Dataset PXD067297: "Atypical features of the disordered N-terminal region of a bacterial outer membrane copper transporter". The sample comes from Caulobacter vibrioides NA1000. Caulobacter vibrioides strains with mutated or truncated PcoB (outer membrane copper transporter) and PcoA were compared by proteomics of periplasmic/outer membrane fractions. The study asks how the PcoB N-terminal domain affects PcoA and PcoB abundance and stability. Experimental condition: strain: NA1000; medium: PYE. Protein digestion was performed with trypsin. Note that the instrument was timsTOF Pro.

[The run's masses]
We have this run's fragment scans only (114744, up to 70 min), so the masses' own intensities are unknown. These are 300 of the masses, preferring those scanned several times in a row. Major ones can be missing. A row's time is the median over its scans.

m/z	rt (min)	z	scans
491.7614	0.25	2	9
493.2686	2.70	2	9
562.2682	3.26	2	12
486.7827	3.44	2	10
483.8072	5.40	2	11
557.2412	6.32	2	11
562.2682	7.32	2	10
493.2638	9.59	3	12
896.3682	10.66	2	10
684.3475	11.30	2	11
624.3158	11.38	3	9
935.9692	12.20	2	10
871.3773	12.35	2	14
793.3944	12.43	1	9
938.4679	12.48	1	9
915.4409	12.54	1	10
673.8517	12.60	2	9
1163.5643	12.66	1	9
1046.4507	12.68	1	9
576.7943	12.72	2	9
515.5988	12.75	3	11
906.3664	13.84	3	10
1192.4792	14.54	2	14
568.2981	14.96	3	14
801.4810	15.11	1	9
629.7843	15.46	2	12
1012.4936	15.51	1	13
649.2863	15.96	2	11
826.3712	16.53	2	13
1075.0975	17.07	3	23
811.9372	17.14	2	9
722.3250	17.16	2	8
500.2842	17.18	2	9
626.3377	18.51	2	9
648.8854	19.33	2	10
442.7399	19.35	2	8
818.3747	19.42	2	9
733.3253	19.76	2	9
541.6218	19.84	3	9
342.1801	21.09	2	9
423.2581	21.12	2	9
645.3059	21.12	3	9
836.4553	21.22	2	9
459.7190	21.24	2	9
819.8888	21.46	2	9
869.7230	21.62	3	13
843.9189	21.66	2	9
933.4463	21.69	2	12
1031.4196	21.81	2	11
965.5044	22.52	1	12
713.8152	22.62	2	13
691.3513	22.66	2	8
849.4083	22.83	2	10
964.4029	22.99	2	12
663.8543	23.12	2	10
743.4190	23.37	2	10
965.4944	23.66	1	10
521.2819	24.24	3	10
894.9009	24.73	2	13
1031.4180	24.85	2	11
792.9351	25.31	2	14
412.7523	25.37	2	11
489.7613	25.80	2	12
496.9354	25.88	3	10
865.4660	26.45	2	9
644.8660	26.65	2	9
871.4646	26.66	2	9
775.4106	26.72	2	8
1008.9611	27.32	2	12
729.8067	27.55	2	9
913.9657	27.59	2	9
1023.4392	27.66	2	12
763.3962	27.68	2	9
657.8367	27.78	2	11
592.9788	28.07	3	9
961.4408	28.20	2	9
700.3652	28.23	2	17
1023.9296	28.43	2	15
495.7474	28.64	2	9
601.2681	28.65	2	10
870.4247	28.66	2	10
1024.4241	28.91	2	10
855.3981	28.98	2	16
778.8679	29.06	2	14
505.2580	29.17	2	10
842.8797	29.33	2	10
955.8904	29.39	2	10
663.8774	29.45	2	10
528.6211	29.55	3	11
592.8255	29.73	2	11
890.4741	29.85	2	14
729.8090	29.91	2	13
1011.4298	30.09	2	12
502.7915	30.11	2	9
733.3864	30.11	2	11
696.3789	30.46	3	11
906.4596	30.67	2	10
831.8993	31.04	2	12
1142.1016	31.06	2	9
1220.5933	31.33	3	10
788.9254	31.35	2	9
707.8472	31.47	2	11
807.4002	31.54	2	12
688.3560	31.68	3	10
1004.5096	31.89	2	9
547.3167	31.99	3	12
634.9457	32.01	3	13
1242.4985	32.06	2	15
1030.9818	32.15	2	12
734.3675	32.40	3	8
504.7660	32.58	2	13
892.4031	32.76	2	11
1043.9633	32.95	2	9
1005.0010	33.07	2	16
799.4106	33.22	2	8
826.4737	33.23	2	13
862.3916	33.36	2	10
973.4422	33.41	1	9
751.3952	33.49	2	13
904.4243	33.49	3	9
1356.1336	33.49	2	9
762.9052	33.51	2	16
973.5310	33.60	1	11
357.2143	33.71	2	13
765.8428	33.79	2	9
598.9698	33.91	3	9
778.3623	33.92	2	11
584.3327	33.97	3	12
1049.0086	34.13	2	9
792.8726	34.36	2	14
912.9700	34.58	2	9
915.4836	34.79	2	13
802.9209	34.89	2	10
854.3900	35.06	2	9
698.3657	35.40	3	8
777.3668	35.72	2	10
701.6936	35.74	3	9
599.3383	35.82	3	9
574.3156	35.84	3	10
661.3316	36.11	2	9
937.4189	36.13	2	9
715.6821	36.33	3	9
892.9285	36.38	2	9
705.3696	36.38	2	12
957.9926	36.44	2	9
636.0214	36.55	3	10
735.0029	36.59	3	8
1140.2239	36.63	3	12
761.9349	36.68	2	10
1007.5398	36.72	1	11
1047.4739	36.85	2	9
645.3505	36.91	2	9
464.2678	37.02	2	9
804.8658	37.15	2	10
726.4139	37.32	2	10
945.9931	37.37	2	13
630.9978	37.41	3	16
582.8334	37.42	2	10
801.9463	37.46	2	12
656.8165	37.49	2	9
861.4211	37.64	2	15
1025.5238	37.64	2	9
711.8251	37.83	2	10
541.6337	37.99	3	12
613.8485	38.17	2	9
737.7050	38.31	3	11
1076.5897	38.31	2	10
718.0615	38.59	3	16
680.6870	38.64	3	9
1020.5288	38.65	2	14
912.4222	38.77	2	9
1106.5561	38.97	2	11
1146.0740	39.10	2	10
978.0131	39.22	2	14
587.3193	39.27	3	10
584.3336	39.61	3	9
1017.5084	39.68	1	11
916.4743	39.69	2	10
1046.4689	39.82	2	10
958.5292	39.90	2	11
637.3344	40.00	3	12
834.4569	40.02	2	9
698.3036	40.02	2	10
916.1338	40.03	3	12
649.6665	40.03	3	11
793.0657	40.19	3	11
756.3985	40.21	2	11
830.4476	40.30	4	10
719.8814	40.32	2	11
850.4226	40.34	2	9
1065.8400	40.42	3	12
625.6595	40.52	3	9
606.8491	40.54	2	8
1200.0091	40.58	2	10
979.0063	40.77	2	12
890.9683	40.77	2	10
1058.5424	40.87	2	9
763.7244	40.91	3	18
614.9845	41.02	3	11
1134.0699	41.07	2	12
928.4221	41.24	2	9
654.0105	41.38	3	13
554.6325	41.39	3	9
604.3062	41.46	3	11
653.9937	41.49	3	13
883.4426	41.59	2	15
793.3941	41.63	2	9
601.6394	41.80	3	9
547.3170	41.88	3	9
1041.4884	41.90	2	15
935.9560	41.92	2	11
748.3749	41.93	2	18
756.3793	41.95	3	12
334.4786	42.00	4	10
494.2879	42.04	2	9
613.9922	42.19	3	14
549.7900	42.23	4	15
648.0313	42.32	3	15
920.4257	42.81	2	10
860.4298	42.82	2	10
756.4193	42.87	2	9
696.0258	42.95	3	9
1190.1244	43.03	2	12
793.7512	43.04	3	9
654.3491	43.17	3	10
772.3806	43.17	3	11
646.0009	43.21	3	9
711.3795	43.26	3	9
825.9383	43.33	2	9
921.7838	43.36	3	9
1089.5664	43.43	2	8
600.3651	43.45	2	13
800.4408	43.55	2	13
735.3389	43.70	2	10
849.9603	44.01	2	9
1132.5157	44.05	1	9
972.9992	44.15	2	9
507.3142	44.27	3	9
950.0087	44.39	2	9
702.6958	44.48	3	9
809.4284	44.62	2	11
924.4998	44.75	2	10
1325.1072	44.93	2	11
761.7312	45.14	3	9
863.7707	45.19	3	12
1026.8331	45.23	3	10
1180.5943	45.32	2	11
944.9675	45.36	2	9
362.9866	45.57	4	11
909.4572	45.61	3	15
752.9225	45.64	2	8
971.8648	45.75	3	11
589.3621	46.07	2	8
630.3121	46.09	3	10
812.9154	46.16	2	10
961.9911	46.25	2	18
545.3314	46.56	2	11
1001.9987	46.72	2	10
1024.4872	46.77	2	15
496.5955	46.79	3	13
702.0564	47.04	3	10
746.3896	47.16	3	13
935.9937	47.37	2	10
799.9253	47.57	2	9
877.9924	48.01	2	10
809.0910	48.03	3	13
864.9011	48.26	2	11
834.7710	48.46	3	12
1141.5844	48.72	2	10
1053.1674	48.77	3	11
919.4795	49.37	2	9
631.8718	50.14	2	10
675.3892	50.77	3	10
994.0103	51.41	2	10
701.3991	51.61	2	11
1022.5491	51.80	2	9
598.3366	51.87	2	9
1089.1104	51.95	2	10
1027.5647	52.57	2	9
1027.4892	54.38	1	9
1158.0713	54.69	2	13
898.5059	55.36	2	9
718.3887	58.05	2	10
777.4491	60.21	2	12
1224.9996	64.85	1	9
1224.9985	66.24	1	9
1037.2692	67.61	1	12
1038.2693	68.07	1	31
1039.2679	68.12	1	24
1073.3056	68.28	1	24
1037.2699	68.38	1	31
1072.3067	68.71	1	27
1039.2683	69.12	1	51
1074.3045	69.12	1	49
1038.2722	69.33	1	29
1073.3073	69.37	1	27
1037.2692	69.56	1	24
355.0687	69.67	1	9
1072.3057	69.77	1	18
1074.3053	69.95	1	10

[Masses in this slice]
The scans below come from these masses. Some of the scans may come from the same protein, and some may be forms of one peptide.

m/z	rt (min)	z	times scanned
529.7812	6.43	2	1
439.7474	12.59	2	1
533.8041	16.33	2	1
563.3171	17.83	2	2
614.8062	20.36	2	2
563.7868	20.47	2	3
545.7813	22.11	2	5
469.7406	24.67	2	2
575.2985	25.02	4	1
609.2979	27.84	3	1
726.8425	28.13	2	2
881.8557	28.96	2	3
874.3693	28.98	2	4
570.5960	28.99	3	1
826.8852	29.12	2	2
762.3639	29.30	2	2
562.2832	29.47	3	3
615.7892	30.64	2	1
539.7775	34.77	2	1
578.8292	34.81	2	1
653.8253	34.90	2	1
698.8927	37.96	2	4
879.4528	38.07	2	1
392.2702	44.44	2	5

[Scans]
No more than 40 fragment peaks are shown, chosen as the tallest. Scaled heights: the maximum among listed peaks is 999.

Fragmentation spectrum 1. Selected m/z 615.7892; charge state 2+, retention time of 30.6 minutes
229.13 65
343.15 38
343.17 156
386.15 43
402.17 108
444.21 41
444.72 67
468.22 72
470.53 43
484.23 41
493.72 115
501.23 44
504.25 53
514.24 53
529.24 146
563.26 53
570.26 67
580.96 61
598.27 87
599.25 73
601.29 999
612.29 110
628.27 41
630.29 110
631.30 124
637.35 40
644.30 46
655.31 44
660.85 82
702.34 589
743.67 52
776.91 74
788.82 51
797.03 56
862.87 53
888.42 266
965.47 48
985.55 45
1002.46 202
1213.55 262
Candidate: DLNWTPEAER
Confidence: 0.90
Could also be: none
Protein: GTP pyrophosphokinase rsh (spoT, A0A0H3C9W6)
Peak identities: 343.17: b3; 402.17: internal NWT; 529.24: b4; 601.29: y5; 630.29: b5; 702.34: y6; 888.42: y7; 1002.46: y8

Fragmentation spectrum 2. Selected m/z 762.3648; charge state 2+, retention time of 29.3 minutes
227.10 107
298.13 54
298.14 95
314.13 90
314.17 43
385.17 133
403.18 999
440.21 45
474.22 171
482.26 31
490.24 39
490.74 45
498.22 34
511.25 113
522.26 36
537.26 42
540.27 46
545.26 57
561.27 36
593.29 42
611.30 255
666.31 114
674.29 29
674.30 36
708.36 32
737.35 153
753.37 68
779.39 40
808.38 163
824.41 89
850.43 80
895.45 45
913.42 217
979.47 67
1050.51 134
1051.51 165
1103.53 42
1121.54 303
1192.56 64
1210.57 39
Candidate: ELAPEAPAAEAAPESA
Confidence: 0.99
Could also be: none
Protein: Small ribosomal subunit protein uS2 (rpsB, B8GWS3)
Peak identities: 227.10: internal PE; 298.14: internal APE; 314.17: b3; 385.17: y4-18; 403.18: y4; 440.21: internal PAAEA; 474.22: y5; 511.25: internal PAAEAA; 522.26: b5-18; 540.27: b5; 545.26: y6; 593.29: b6-18; 611.30: b6; 674.30: y7; 708.36: b7; 779.39: b8; 850.43: b9; 913.42: y10; 979.47: b10; 1050.51: b11; 1051.51: b11+i; 1103.53: b12-18; 1121.54: b12; 1192.56: y13-18; 1210.57: y13

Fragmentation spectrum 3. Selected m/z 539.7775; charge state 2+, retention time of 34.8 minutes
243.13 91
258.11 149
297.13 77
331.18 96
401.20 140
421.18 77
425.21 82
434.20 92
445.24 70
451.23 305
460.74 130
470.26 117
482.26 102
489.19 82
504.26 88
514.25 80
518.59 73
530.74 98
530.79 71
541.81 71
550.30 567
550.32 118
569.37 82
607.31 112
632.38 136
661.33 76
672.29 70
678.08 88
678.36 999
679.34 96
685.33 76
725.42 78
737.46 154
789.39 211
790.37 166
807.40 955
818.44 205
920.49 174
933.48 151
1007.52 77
Candidate: ASLEQVFER
Confidence: 0.99
Could also be: none
Protein: GTP pyrophosphokinase rsh (spoT, A0A0H3C9W6)
Peak identities: 243.13: internal LE; 258.11: internal EQ; 401.20: b4; 434.20: y3-17; 451.23: y3; 460.74: y7^2; 470.26: internal LEQV; 504.26: y8^2; 550.30: y4; 661.33: y5-17; 678.36: y5; 789.39: y6-18; 790.37: y6-17; 807.40: y6; 920.49: y7; 1007.52: y8

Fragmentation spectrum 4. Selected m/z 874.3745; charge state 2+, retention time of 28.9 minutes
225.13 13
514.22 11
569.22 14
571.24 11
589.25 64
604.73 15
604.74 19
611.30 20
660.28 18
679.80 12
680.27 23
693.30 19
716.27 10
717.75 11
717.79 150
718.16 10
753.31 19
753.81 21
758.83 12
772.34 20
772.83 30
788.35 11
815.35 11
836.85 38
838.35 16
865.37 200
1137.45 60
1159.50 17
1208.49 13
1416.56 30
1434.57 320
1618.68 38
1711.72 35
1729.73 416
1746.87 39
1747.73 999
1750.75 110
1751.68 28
Candidate: ELAPEAPAAEAAPESAEG with a potassium ion in place of a proton (+37.956 Da) (unlocalised)
Confidence: 0.40
Could also be: none
Protein: Small ribosomal subunit protein uS2 (rpsB, B8GWS3), if the peptide is right
Peak identities: 571.24: y6-18; 589.25: y6; 611.30: b6; 660.28: y7; 865.37: p-18^2; 1137.45: y12; 1159.50: b12; 1208.49: y13; 1416.56: y15-18; 1434.57: y15; 1618.68: y17; 1747.73: p

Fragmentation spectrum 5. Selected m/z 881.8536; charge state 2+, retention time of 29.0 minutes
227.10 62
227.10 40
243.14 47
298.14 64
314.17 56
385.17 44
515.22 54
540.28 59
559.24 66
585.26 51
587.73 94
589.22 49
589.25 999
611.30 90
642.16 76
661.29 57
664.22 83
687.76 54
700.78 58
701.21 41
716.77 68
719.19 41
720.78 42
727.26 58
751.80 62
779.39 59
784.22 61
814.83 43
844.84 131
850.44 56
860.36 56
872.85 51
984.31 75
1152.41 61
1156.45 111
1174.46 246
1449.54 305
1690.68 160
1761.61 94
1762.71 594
Candidate: ELAPEAPAAEAAPESAEG with an iron(III) ion in place of three protons (+52.911 Da); the site is not settled
Confidence: 0.40
Could also be: none
Protein: Small ribosomal subunit protein uS2 (rpsB, B8GWS3), if the peptide is right
Peak identities: 227.10: internal PE; 314.17: b3; 385.17: internal APES; 540.28: b5; 589.25: y6; 611.30: b6; 779.39: b8; 850.44: b9; 872.85: p-18^2; 984.31: y10; 1152.41: y12; 1156.45: b12-18; 1174.46: b12; 1449.54: y15; 1762.71: p

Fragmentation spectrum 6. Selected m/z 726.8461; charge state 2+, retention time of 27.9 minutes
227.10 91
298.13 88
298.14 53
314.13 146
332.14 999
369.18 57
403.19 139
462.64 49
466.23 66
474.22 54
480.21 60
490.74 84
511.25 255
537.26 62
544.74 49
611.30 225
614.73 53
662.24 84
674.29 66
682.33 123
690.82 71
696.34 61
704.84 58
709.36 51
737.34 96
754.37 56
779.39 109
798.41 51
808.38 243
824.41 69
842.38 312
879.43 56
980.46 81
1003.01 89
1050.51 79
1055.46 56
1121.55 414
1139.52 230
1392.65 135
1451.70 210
Relative to scan 2, the neutral mass is about 71.04 Da lighter. Recurring here: scan 2's b6, b8, b11 and b12. Shifted by that mass: that scan's y4 to 332.14 (y3 here), y5 to 403.19 (y4 here), y6 to 474.22 (y5 here), y10 to 842.38 (y9 here), y13 to 1139.52 (y12 here).
Candidate: ELAPEAPAAEAAPES
Confidence: 0.90
Could also be: none
Protein: Small ribosomal subunit protein uS2 (rpsB, B8GWS3)
Peak identities: 227.10: internal PE; 298.14: internal APE; 314.13: y3-18; 332.14: y3; 369.18: internal APEA; 403.19: y4; 466.23: internal PEAPA; 474.22: y5; 511.25: internal PAAEAA; 537.26: internal PEAPAA; 611.30: b6; 674.29: y7; 779.39: b8; 842.38: y9; 1050.51: b11; 1121.55: b12; 1139.52: y12

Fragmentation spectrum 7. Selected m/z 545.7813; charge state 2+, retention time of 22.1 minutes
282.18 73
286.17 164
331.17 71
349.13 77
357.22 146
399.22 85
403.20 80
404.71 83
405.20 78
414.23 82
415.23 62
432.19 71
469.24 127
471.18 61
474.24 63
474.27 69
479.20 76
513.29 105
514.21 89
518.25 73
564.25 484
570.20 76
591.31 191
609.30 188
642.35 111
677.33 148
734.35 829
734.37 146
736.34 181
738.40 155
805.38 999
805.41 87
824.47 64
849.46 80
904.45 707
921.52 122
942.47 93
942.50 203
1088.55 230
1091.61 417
Candidate: SVVAGIAEGC[+57.0215]K
Confidence: 0.99
Could also be: none
Protein: Phosphoribosylformylglycinamidine cyclo-ligase (purM, A0A0H3C924)
Peak identities: 286.17: b3; 357.22: b4; 403.20: y8^2; 414.23: b5; 564.25: y5; 677.33: y6; 734.35: y7; 805.38: y8; 904.45: y9

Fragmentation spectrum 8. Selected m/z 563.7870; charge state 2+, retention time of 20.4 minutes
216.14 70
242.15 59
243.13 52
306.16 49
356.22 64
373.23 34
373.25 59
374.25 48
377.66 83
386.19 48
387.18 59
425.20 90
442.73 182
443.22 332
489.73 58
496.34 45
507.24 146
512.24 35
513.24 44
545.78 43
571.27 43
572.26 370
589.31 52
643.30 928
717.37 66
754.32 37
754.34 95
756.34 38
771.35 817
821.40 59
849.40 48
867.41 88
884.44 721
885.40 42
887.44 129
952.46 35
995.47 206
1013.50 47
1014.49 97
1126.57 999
Candidate: LELQAEHMR
Confidence: 0.99
Could also be: none
Protein: GTP pyrophosphokinase rsh (spoT, A0A0H3C9W6)
Peak identities: 243.13: b2; 306.16: y2; 356.22: b3; 377.66: y6-17^2; 386.19: y6^2; 442.73: y7^2; 443.22: y3; 507.24: y8^2; 572.26: y4; 643.30: y5; 754.32: y6-17; 771.35: y6; 821.40: b7; 867.41: y7-17; 884.44: y7; 952.46: b8; 995.47: y8-18; 1013.50: y8; 1126.57: p

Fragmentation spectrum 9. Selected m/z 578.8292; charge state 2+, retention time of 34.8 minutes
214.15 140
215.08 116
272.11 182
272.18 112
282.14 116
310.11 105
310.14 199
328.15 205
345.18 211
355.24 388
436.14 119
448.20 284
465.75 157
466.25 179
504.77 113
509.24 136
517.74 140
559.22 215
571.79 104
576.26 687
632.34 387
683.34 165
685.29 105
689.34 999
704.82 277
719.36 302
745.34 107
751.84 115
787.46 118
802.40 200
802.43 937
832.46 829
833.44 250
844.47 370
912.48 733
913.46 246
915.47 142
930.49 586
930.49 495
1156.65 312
Candidate: ILQILQEDGK
Confidence: 0.99
Could also be: none
Protein: AsnC-family transcriptional regulator (CCNA_02618, A0A0H3C9J5)
Peak identities: 345.18: y6^2; 355.24: b3; 448.20: y4; 465.75: y8^2; 466.25: y8^2+i; 576.26: y5; 689.34: y6; 802.43: y7; 912.48: y8-18; 913.46: y8-17; 930.49: y8; 1156.65: p

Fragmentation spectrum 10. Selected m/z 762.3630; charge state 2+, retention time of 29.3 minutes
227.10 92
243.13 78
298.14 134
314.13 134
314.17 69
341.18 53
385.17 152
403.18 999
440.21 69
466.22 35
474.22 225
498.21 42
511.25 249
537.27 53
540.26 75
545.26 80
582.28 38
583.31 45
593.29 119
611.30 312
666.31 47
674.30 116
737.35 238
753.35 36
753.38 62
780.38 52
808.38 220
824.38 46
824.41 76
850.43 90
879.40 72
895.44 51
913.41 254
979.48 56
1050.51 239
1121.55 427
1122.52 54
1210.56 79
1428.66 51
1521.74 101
The same precursor as scan 2 and at about the same time. The peaks in common include scan 2's b11, b12, y4, y5, y6, y7, y10 and y13.
Candidate: ELAPEAPAAEAAPESA
Confidence: 0.99
Could also be: none
Protein: Small ribosomal subunit protein uS2 (rpsB, B8GWS3)
Peak identities: 227.10: internal PE; 243.13: b2; 298.14: internal APE; 314.13: internal PES; 314.17: b3; 385.17: y4-18; 403.18: y4; 440.21: internal PAAEA; 474.22: y5; 511.25: internal PAAEAA; 537.27: internal PEAPAA; 540.26: b5; 545.26: y6; 583.31: a6; 593.29: b6-18; 611.30: b6; 674.30: y7; 753.35: p-18^2; 850.43: b9; 913.41: y10; 979.48: b10; 1050.51: b11; 1121.55: b12; 1210.56: y13

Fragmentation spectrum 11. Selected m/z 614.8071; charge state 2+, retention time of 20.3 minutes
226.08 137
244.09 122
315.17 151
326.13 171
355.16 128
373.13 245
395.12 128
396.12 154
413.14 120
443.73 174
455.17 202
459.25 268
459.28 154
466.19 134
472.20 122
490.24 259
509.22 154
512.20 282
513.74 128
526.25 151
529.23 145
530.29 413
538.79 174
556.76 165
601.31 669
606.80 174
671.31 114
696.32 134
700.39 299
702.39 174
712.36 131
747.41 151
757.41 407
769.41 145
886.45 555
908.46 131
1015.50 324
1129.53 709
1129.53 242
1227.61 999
Candidate: VNEEGVAAHFR
Confidence: 0.99
Could also be: none
Protein: GTP pyrophosphokinase rsh (spoT, A0A0H3C9W6)
Peak identities: 226.08: internal NE-18; 244.09: internal NE; 315.17: a3; 326.13: b3-17; 443.73: y8^2; 455.17: b4-17; 459.25: y3; 472.20: b4; 512.20: b5-17; 529.23: b5; 530.29: y4; 556.76: y10-17^2; 601.31: y5; 700.39: y6; 757.41: y7; 886.45: y8; 1015.50: y9; 1129.53: y10

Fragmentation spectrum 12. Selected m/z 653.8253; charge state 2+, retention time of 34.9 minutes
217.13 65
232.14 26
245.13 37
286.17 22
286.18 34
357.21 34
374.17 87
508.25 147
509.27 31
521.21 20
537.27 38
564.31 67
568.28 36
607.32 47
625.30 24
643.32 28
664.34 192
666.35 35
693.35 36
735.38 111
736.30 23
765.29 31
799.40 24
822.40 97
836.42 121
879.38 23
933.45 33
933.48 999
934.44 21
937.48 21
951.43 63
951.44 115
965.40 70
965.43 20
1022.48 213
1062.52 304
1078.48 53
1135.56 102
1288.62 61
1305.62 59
Candidate: MIEPTAGVFEGR
Confidence: 0.99
Could also be: none
Protein: Short-chain acyl-CoA hydrolase (CCNA_03342, A0A0H3CC32)
Peak identities: 217.13: a2; 232.14: y2; 245.13: b2; 374.17: b3; 508.25: y4; 607.32: y5; 625.30: b6-18; 643.32: b6; 664.34: y6; 735.38: y7; 799.40: b8; 836.42: y8; 933.48: y9; 1062.52: y10
Probably co-isolated: TAIAEEEFELR [z=2] - 286.18: b3; 357.21: b4; 564.31: y4; 693.35: y5; 822.40: y6; 951.44: y7; 1022.48: y8; 1135.56: y9

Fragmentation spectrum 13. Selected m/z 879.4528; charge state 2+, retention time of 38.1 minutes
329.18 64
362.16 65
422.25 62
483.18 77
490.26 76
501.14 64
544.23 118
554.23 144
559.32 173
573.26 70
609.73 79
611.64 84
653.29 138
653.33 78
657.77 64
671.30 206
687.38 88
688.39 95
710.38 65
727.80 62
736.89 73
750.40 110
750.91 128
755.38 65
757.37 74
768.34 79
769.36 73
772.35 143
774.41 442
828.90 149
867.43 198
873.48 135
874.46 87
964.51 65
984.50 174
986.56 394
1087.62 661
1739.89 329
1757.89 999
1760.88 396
Candidate: EEQGGAVTLVSQEIAAR
Confidence: 0.90
Could also be: none
Protein: GTP pyrophosphokinase rsh (spoT, A0A0H3C9W6)
Peak identities: 329.18: internal GAVT; 483.18: b5-18; 554.23: b6-18; 559.32: y5; 653.29: b7-18; 671.30: b7; 687.38: y6; 750.40: y15^2; 757.37: y7-17; 772.35: b8; 774.41: y7; 867.43: b9-18; 873.48: y8; 984.50: b10; 986.56: y9; 1087.62: y10

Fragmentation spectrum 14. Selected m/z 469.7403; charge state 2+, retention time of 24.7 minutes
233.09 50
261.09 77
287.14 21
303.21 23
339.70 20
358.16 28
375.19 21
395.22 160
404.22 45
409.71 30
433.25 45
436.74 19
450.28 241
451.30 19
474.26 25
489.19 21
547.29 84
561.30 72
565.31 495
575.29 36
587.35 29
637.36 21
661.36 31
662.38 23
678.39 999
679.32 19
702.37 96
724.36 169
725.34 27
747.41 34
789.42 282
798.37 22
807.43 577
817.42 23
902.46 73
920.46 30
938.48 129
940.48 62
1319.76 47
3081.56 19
Candidate: MELDFKR
Confidence: 0.99
Could also be: none
Protein: Short-chain acyl-CoA hydrolase (CCNA_03342, A0A0H3CC32)
Peak identities: 233.09: a2; 261.09: b2; 303.21: y2; 339.70: y5^2; 358.16: internal ELD; 395.22: y6-18^2; 404.22: y6^2; 433.25: y3-17; 450.28: y3; 489.19: b4; 565.31: y4; 661.36: y5-17; 678.39: y5; 789.42: y6-18; 807.43: y6

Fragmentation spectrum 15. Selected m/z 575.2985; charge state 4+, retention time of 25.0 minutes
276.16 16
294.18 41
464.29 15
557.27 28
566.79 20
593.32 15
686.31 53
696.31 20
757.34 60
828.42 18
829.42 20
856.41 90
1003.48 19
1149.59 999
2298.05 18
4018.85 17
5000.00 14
Candidate: VMLFGQSGGGAKIATLM[+15.9949]AM[+15.9949]PSAK
Confidence: 0.25
Could also be: VM[+15.9949]LFGQSGGGAKIATLMAM[+15.9949]PSAK - 0.20; VM[+15.9949]LFGQSGGGAKIATLM[+15.9949]AMPSAK - 0.15
Protein: Carboxylic ester hydrolase (CA606_11555, A0A290MM97), if the peptide is right
Peak identities under the best match: 1149.59: p^2
Probably co-isolated: RDEGVEAVFK [z=2] - 294.18: y2; 464.29: y4; 557.27: b5; 686.31: b6; 757.34: b7; 856.41: b8; 1003.48: b9

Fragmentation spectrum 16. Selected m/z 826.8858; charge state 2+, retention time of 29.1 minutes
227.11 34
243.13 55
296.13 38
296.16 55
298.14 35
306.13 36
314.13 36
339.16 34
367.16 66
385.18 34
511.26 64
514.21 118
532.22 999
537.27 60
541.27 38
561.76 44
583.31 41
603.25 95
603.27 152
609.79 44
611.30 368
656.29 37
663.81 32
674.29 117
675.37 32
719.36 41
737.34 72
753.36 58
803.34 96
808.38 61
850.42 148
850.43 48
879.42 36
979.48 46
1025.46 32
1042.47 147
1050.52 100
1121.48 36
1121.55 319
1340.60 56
Relative to scan 2, the neutral mass is about 129.04 Da heavier. The peaks in common include that scan's b6, b9, b10, b11 and b12. Moved by the same mass: that scan's y4 to 532.22 (y5 here), y5 to 603.27 (y6 here), y6 to 674.29 (y7 here), y7 to 803.34 (y8 here), y10 to 1042.47 (y11 here).
Candidate: ELAPEAPAAEAAPESAE
Confidence: 0.90
Could also be: none
Protein: Small ribosomal subunit protein uS2 (rpsB, B8GWS3)
Peak identities: 243.13: b2; 296.16: b3-18; 298.14: internal APE; 306.13: y3; 514.21: y5-18; 532.22: y5; 537.27: internal PEAPAA; 583.31: a6; 603.27: y6; 611.30: b6; 656.29: y7-18; 674.29: y7; 803.34: y8; 850.43: b9; 979.48: b10; 1042.47: y11; 1050.52: b11; 1121.55: b12

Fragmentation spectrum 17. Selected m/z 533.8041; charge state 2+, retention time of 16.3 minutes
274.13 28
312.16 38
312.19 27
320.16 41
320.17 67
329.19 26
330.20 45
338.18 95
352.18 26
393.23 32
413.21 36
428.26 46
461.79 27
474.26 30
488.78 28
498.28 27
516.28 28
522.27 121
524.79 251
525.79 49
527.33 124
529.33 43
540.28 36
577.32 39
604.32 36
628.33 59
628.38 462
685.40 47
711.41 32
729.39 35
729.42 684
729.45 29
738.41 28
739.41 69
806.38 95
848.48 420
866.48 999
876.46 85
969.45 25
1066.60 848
Candidate: SLHTTVVGPR
Confidence: 0.99
Could also be: none
Protein: GTP pyrophosphokinase rsh (spoT, A0A0H3C9W6)
Peak identities: 312.16: y3-17; 320.17: b6^2; 329.19: y3; 338.18: b3; 428.26: y4; 522.27: b5-18; 524.79: p-18^2; 527.33: y5; 540.28: b5; 628.38: y6; 711.41: y7-18; 729.42: y7; 738.41: b7; 848.48: y8-18; 866.48: y8; 1066.60: p

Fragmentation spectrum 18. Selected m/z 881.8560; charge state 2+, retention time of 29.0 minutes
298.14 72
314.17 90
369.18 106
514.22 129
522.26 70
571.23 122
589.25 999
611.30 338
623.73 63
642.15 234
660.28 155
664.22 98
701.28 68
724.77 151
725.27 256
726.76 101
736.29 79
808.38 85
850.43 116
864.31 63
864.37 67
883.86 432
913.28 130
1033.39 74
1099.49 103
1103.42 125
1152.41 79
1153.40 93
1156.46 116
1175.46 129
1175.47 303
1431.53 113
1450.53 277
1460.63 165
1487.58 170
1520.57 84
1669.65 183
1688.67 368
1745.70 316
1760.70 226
Candidate: unknown

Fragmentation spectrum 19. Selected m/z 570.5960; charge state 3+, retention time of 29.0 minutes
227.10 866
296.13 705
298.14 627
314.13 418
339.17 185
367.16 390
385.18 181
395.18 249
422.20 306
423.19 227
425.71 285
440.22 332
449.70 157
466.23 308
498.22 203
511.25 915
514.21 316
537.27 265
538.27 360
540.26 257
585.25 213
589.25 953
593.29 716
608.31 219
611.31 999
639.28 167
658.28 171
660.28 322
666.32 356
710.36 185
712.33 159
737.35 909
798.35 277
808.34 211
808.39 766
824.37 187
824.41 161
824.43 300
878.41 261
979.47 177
Compared with scan 16, this peptide measures about 57.01 Da heavier. The peaks in common include that scan's b6 and b10. Moved by the same mass: that scan's y6 to 660.28 (y7 here).
Candidate: ELAPEAPAAEAAPESAEG
Confidence: 0.60
Could also be: none
Protein: Small ribosomal subunit protein uS2 (rpsB, B8GWS3), if the peptide is right
Peak identities: 298.14: internal APE; 440.22: internal PAAEA; 466.23: internal PEAPA; 511.25: internal PAAEAA; 514.21: internal PESAE; 537.27: internal PEAPAA; 589.25: y6; 593.29: b6-18; 611.31: b6; 660.28: y7; 979.47: b10

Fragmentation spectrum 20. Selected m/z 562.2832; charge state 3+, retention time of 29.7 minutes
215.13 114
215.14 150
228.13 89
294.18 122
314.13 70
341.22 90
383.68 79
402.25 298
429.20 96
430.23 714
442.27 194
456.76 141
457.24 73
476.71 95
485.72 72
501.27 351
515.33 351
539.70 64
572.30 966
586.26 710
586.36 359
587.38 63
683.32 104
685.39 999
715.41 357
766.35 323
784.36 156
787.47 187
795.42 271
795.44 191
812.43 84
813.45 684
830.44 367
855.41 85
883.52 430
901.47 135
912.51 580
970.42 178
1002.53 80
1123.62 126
Candidate: VHAYDPTADEALLNR
Confidence: 0.99
Could also be: none
Protein: GTP pyrophosphokinase rsh (spoT, A0A0H3C9W6)
Peak identities: 341.22: internal LLN; 383.68: b7-18^2; 402.25: y3; 429.20: internal DEAL; 476.71: b9-18^2; 485.72: b9^2; 515.33: y4; 586.26: b5; 586.36: y5; 683.32: b6; 715.41: y6; 766.35: b7-18; 784.36: b7; 812.43: y7-18; 830.44: y7; 855.41: b8; 901.47: y8; 970.42: b9; 1002.53: y9

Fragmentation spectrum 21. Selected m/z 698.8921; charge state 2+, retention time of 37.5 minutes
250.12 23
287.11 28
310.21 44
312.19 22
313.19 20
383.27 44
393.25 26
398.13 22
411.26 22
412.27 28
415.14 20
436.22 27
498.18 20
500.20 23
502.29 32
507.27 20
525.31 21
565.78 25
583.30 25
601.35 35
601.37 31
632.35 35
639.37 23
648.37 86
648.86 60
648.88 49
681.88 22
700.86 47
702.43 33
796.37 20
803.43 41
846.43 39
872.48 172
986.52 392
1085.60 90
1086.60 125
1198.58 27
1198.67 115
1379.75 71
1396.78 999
Candidate: TPLVNGDVVEVVR
Confidence: 0.99
Could also be: none
Protein: GTP pyrophosphokinase rsh (spoT, A0A0H3C9W6)
Peak identities: 310.21: internal PLV; 312.19: b3; 393.25: b4-18; 411.26: b4; 502.29: y4; 525.31: b5; 601.37: y5; 639.37: y12-18^2; 648.37: y12^2; 872.48: y8; 986.52: y9; 1085.60: y10; 1198.67: y11; 1396.78: p

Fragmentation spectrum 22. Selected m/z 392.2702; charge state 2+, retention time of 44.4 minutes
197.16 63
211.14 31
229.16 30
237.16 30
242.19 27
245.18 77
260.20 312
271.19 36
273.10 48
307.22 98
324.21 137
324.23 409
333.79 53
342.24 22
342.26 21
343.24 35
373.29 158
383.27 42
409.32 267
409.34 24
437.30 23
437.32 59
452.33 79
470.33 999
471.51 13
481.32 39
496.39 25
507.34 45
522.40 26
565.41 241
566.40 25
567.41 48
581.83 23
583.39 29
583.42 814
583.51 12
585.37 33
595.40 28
Candidate: SLLPLLK
Confidence: 0.90
Could also be: none
Protein: Phosphoribosylformylglycinamidine cyclo-ligase (purM, A0A0H3C924)
Peak identities: 211.14: internal LP; 242.19: y2-18; 260.20: y2; 324.23: internal LLP; 373.29: y3; 383.27: p-18^2; 470.33: y4; 566.40: y5-17; 583.42: y5

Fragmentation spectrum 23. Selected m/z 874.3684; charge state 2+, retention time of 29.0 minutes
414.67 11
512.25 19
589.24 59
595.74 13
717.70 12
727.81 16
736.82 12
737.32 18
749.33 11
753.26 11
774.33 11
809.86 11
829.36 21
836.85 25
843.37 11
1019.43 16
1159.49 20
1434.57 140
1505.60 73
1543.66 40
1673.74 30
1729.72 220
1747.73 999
Candidate: ELAPEAPAAEAAPESAEG with a calcium ion in place of two protons (+37.947 Da) (unlocalised)
Confidence: 0.40
Could also be: none
Protein: Small ribosomal subunit protein uS2 (rpsB, B8GWS3), if the peptide is right
Peak identities: 589.24: y6; 1159.49: b12; 1434.57: y15; 1505.60: y16; 1543.66: b16; 1747.73: p

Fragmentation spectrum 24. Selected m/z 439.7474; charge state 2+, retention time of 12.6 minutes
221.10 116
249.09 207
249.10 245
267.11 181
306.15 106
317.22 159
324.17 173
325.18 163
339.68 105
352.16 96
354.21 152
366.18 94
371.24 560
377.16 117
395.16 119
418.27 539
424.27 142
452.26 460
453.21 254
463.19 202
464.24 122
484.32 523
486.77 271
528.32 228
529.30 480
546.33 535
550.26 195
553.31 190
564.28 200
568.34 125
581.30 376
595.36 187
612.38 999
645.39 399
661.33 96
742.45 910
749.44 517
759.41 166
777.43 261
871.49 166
Candidate: EHQLPVR
Confidence: 0.99
Could also be: none
Protein: Short-chain acyl-CoA hydrolase (CCNA_03342, A0A0H3CC32)
Peak identities: 249.10: b2-18; 267.11: b2; 354.21: y3-17; 371.24: y3; 377.16: b3-18; 395.16: b3; 484.32: y4; 595.36: y5-17; 612.38: y5; 749.44: y6

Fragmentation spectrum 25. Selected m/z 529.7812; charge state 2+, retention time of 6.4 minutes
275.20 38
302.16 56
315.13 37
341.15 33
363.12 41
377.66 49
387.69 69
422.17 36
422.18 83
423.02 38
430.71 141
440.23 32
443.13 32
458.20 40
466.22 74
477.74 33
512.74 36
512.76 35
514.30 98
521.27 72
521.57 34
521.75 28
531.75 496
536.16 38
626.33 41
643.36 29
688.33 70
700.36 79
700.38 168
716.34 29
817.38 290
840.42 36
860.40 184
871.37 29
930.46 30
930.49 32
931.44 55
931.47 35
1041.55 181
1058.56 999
Candidate: KIEGGQEAAR
Confidence: 0.60
Could also be: none
Protein: GTP pyrophosphokinase rsh (spoT, A0A0H3C9W6), if the peptide is right
Peak identities: 521.27: p-17^2; 688.33: y7; 817.38: y8; 930.46: y9; 931.47: y9+i; 1058.56: p

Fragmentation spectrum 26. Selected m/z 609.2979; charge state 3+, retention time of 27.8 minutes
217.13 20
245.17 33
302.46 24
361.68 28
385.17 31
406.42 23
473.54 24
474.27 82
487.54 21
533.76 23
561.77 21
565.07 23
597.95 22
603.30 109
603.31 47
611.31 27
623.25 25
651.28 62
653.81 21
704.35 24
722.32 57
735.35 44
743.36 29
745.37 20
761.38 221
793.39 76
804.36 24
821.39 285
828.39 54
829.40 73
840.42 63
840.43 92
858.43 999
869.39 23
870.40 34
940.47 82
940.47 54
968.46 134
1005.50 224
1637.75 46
Candidate: AVANDHGGVFPGTEEGLR
Confidence: 0.90
Could also be: none
Protein: Adenine DNA glycosylase (CCNA_00381, A0A0H3C6P6)
Peak identities: 474.27: y4; 561.77: b12^2; 603.30: p-18^3; 603.31: y5; 704.35: y6; 722.32: b8; 743.36: y7-18; 761.38: y7; 804.36: b9-17; 821.39: b9; 828.39: y16^2; 840.42: y8-18; 858.43: y8; 940.47: a10; 968.46: b10; 1005.50: y9

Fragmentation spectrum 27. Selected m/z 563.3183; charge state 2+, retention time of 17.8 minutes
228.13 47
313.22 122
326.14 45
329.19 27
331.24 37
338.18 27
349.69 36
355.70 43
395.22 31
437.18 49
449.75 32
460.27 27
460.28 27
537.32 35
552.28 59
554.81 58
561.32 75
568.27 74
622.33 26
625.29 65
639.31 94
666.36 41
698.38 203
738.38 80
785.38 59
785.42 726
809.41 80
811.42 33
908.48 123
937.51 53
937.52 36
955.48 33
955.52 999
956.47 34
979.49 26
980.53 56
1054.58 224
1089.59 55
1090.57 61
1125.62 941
Candidate: AVGISHTELAK
Confidence: 0.99
Could also be: none
Protein: Short-chain acyl-CoA hydrolase (CCNA_03342, A0A0H3CC32)
Peak identities: 313.22: y3-18; 326.14: internal SHT; 331.24: y3; 338.18: internal ISH; 349.69: y6^2; 449.75: y8^2; 460.28: y4; 561.32: y5; 666.36: b7; 698.38: y6; 785.42: y7; 908.48: b9; 937.51: y9-18; 955.52: y9; 1054.58: y10; 1125.62: p

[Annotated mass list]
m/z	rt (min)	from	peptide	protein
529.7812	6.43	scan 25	KIEGGQEAAR (uncertain)	spoT, if the peptide is right
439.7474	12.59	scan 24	EHQLPVR	Short-chain acyl-CoA hydrolase (A0A0H3CC32)
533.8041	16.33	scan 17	SLHTTVVGPR	spoT
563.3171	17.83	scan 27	AVGISHTELAK	Short-chain acyl-CoA hydrolase (A0A0H3CC32)
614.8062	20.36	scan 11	VNEEGVAAHFR	spoT
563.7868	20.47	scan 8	LELQAEHMR	spoT
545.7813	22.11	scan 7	SVVAGIAEGC[+57.0215]K	purM
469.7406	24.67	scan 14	MELDFKR	Short-chain acyl-CoA hydrolase (A0A0H3CC32)
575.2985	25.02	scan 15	VMLFGQSGGGAKIATLM[+15.9949]AM[+15.9949]PSAK (only a guess)	Carboxylic ester hydrolase (A0A290MM97), if the peptide is right
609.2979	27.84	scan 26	AVANDHGGVFPGTEEGLR	Adenine DNA glycosylase (A0A0H3C6P6)
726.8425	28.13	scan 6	ELAPEAPAAEAAPES	rpsB
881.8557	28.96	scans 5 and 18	ELAPEAPAAEAAPESAEG with an iron(III) ion in place of three protons (+52.911 Da); the site is not settled (only a guess)	rpsB, if the peptide is right
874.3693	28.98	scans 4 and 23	ELAPEAPAAEAAPESAEG plus a potassium ion in place of a proton (+37.956 Da), site not determined (only a guess)	rpsB, if the peptide is right
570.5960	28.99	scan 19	ELAPEAPAAEAAPESAEG (uncertain)	rpsB, if the peptide is right
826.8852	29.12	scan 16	ELAPEAPAAEAAPESAE	rpsB
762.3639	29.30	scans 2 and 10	ELAPEAPAAEAAPESA	rpsB
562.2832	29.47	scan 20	VHAYDPTADEALLNR	spoT
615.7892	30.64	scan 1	DLNWTPEAER	spoT
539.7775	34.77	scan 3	ASLEQVFER	spoT
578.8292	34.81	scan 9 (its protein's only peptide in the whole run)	ILQILQEDGK	AsnC-family transcriptional regulator (A0A0H3C9J5) (rests on one peptide)
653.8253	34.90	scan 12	MIEPTAGVFEGR	Short-chain acyl-CoA hydrolase (A0A0H3CC32)
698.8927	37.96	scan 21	TPLVNGDVVEVVR	spoT
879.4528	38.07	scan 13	EEQGGAVTLVSQEIAAR	spoT
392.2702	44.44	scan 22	SLLPLLK	purM

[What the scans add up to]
- Scans 1, 3, 8, 11, 13, 17, 20 and 21: 8 peptides of GTP pyrophosphokinase rsh (spoT, A0A0H3C9W6). These scans cover residues 30-44, 125-133, 227-243, 325-334, 350-360, 461-473, 514-522 and 652-661 of its 742 residues. Scan 25 may belong here too.
- Scans 2, 6, 10 and 16: 3 peptides of Small ribosomal subunit protein uS2 (rpsB, B8GWS3). These scans cover residues 251-267 of its 268 residues. Scans 4, 5, 19 and 23 may belong here too.
- Scans 7 and 22: 2 peptides of Phosphoribosylformylglycinamidine cyclo-ligase (purM, A0A0H3C924). These scans cover residues 123-133 and 237-243 of its 341 residues.
- Scans 12, 14, 24 and 27: 4 peptides of Short-chain acyl-CoA hydrolase (CCNA_03342, A0A0H3CC32). These scans cover residues 1-19, 50-60 and 70-76 of its 147 residues.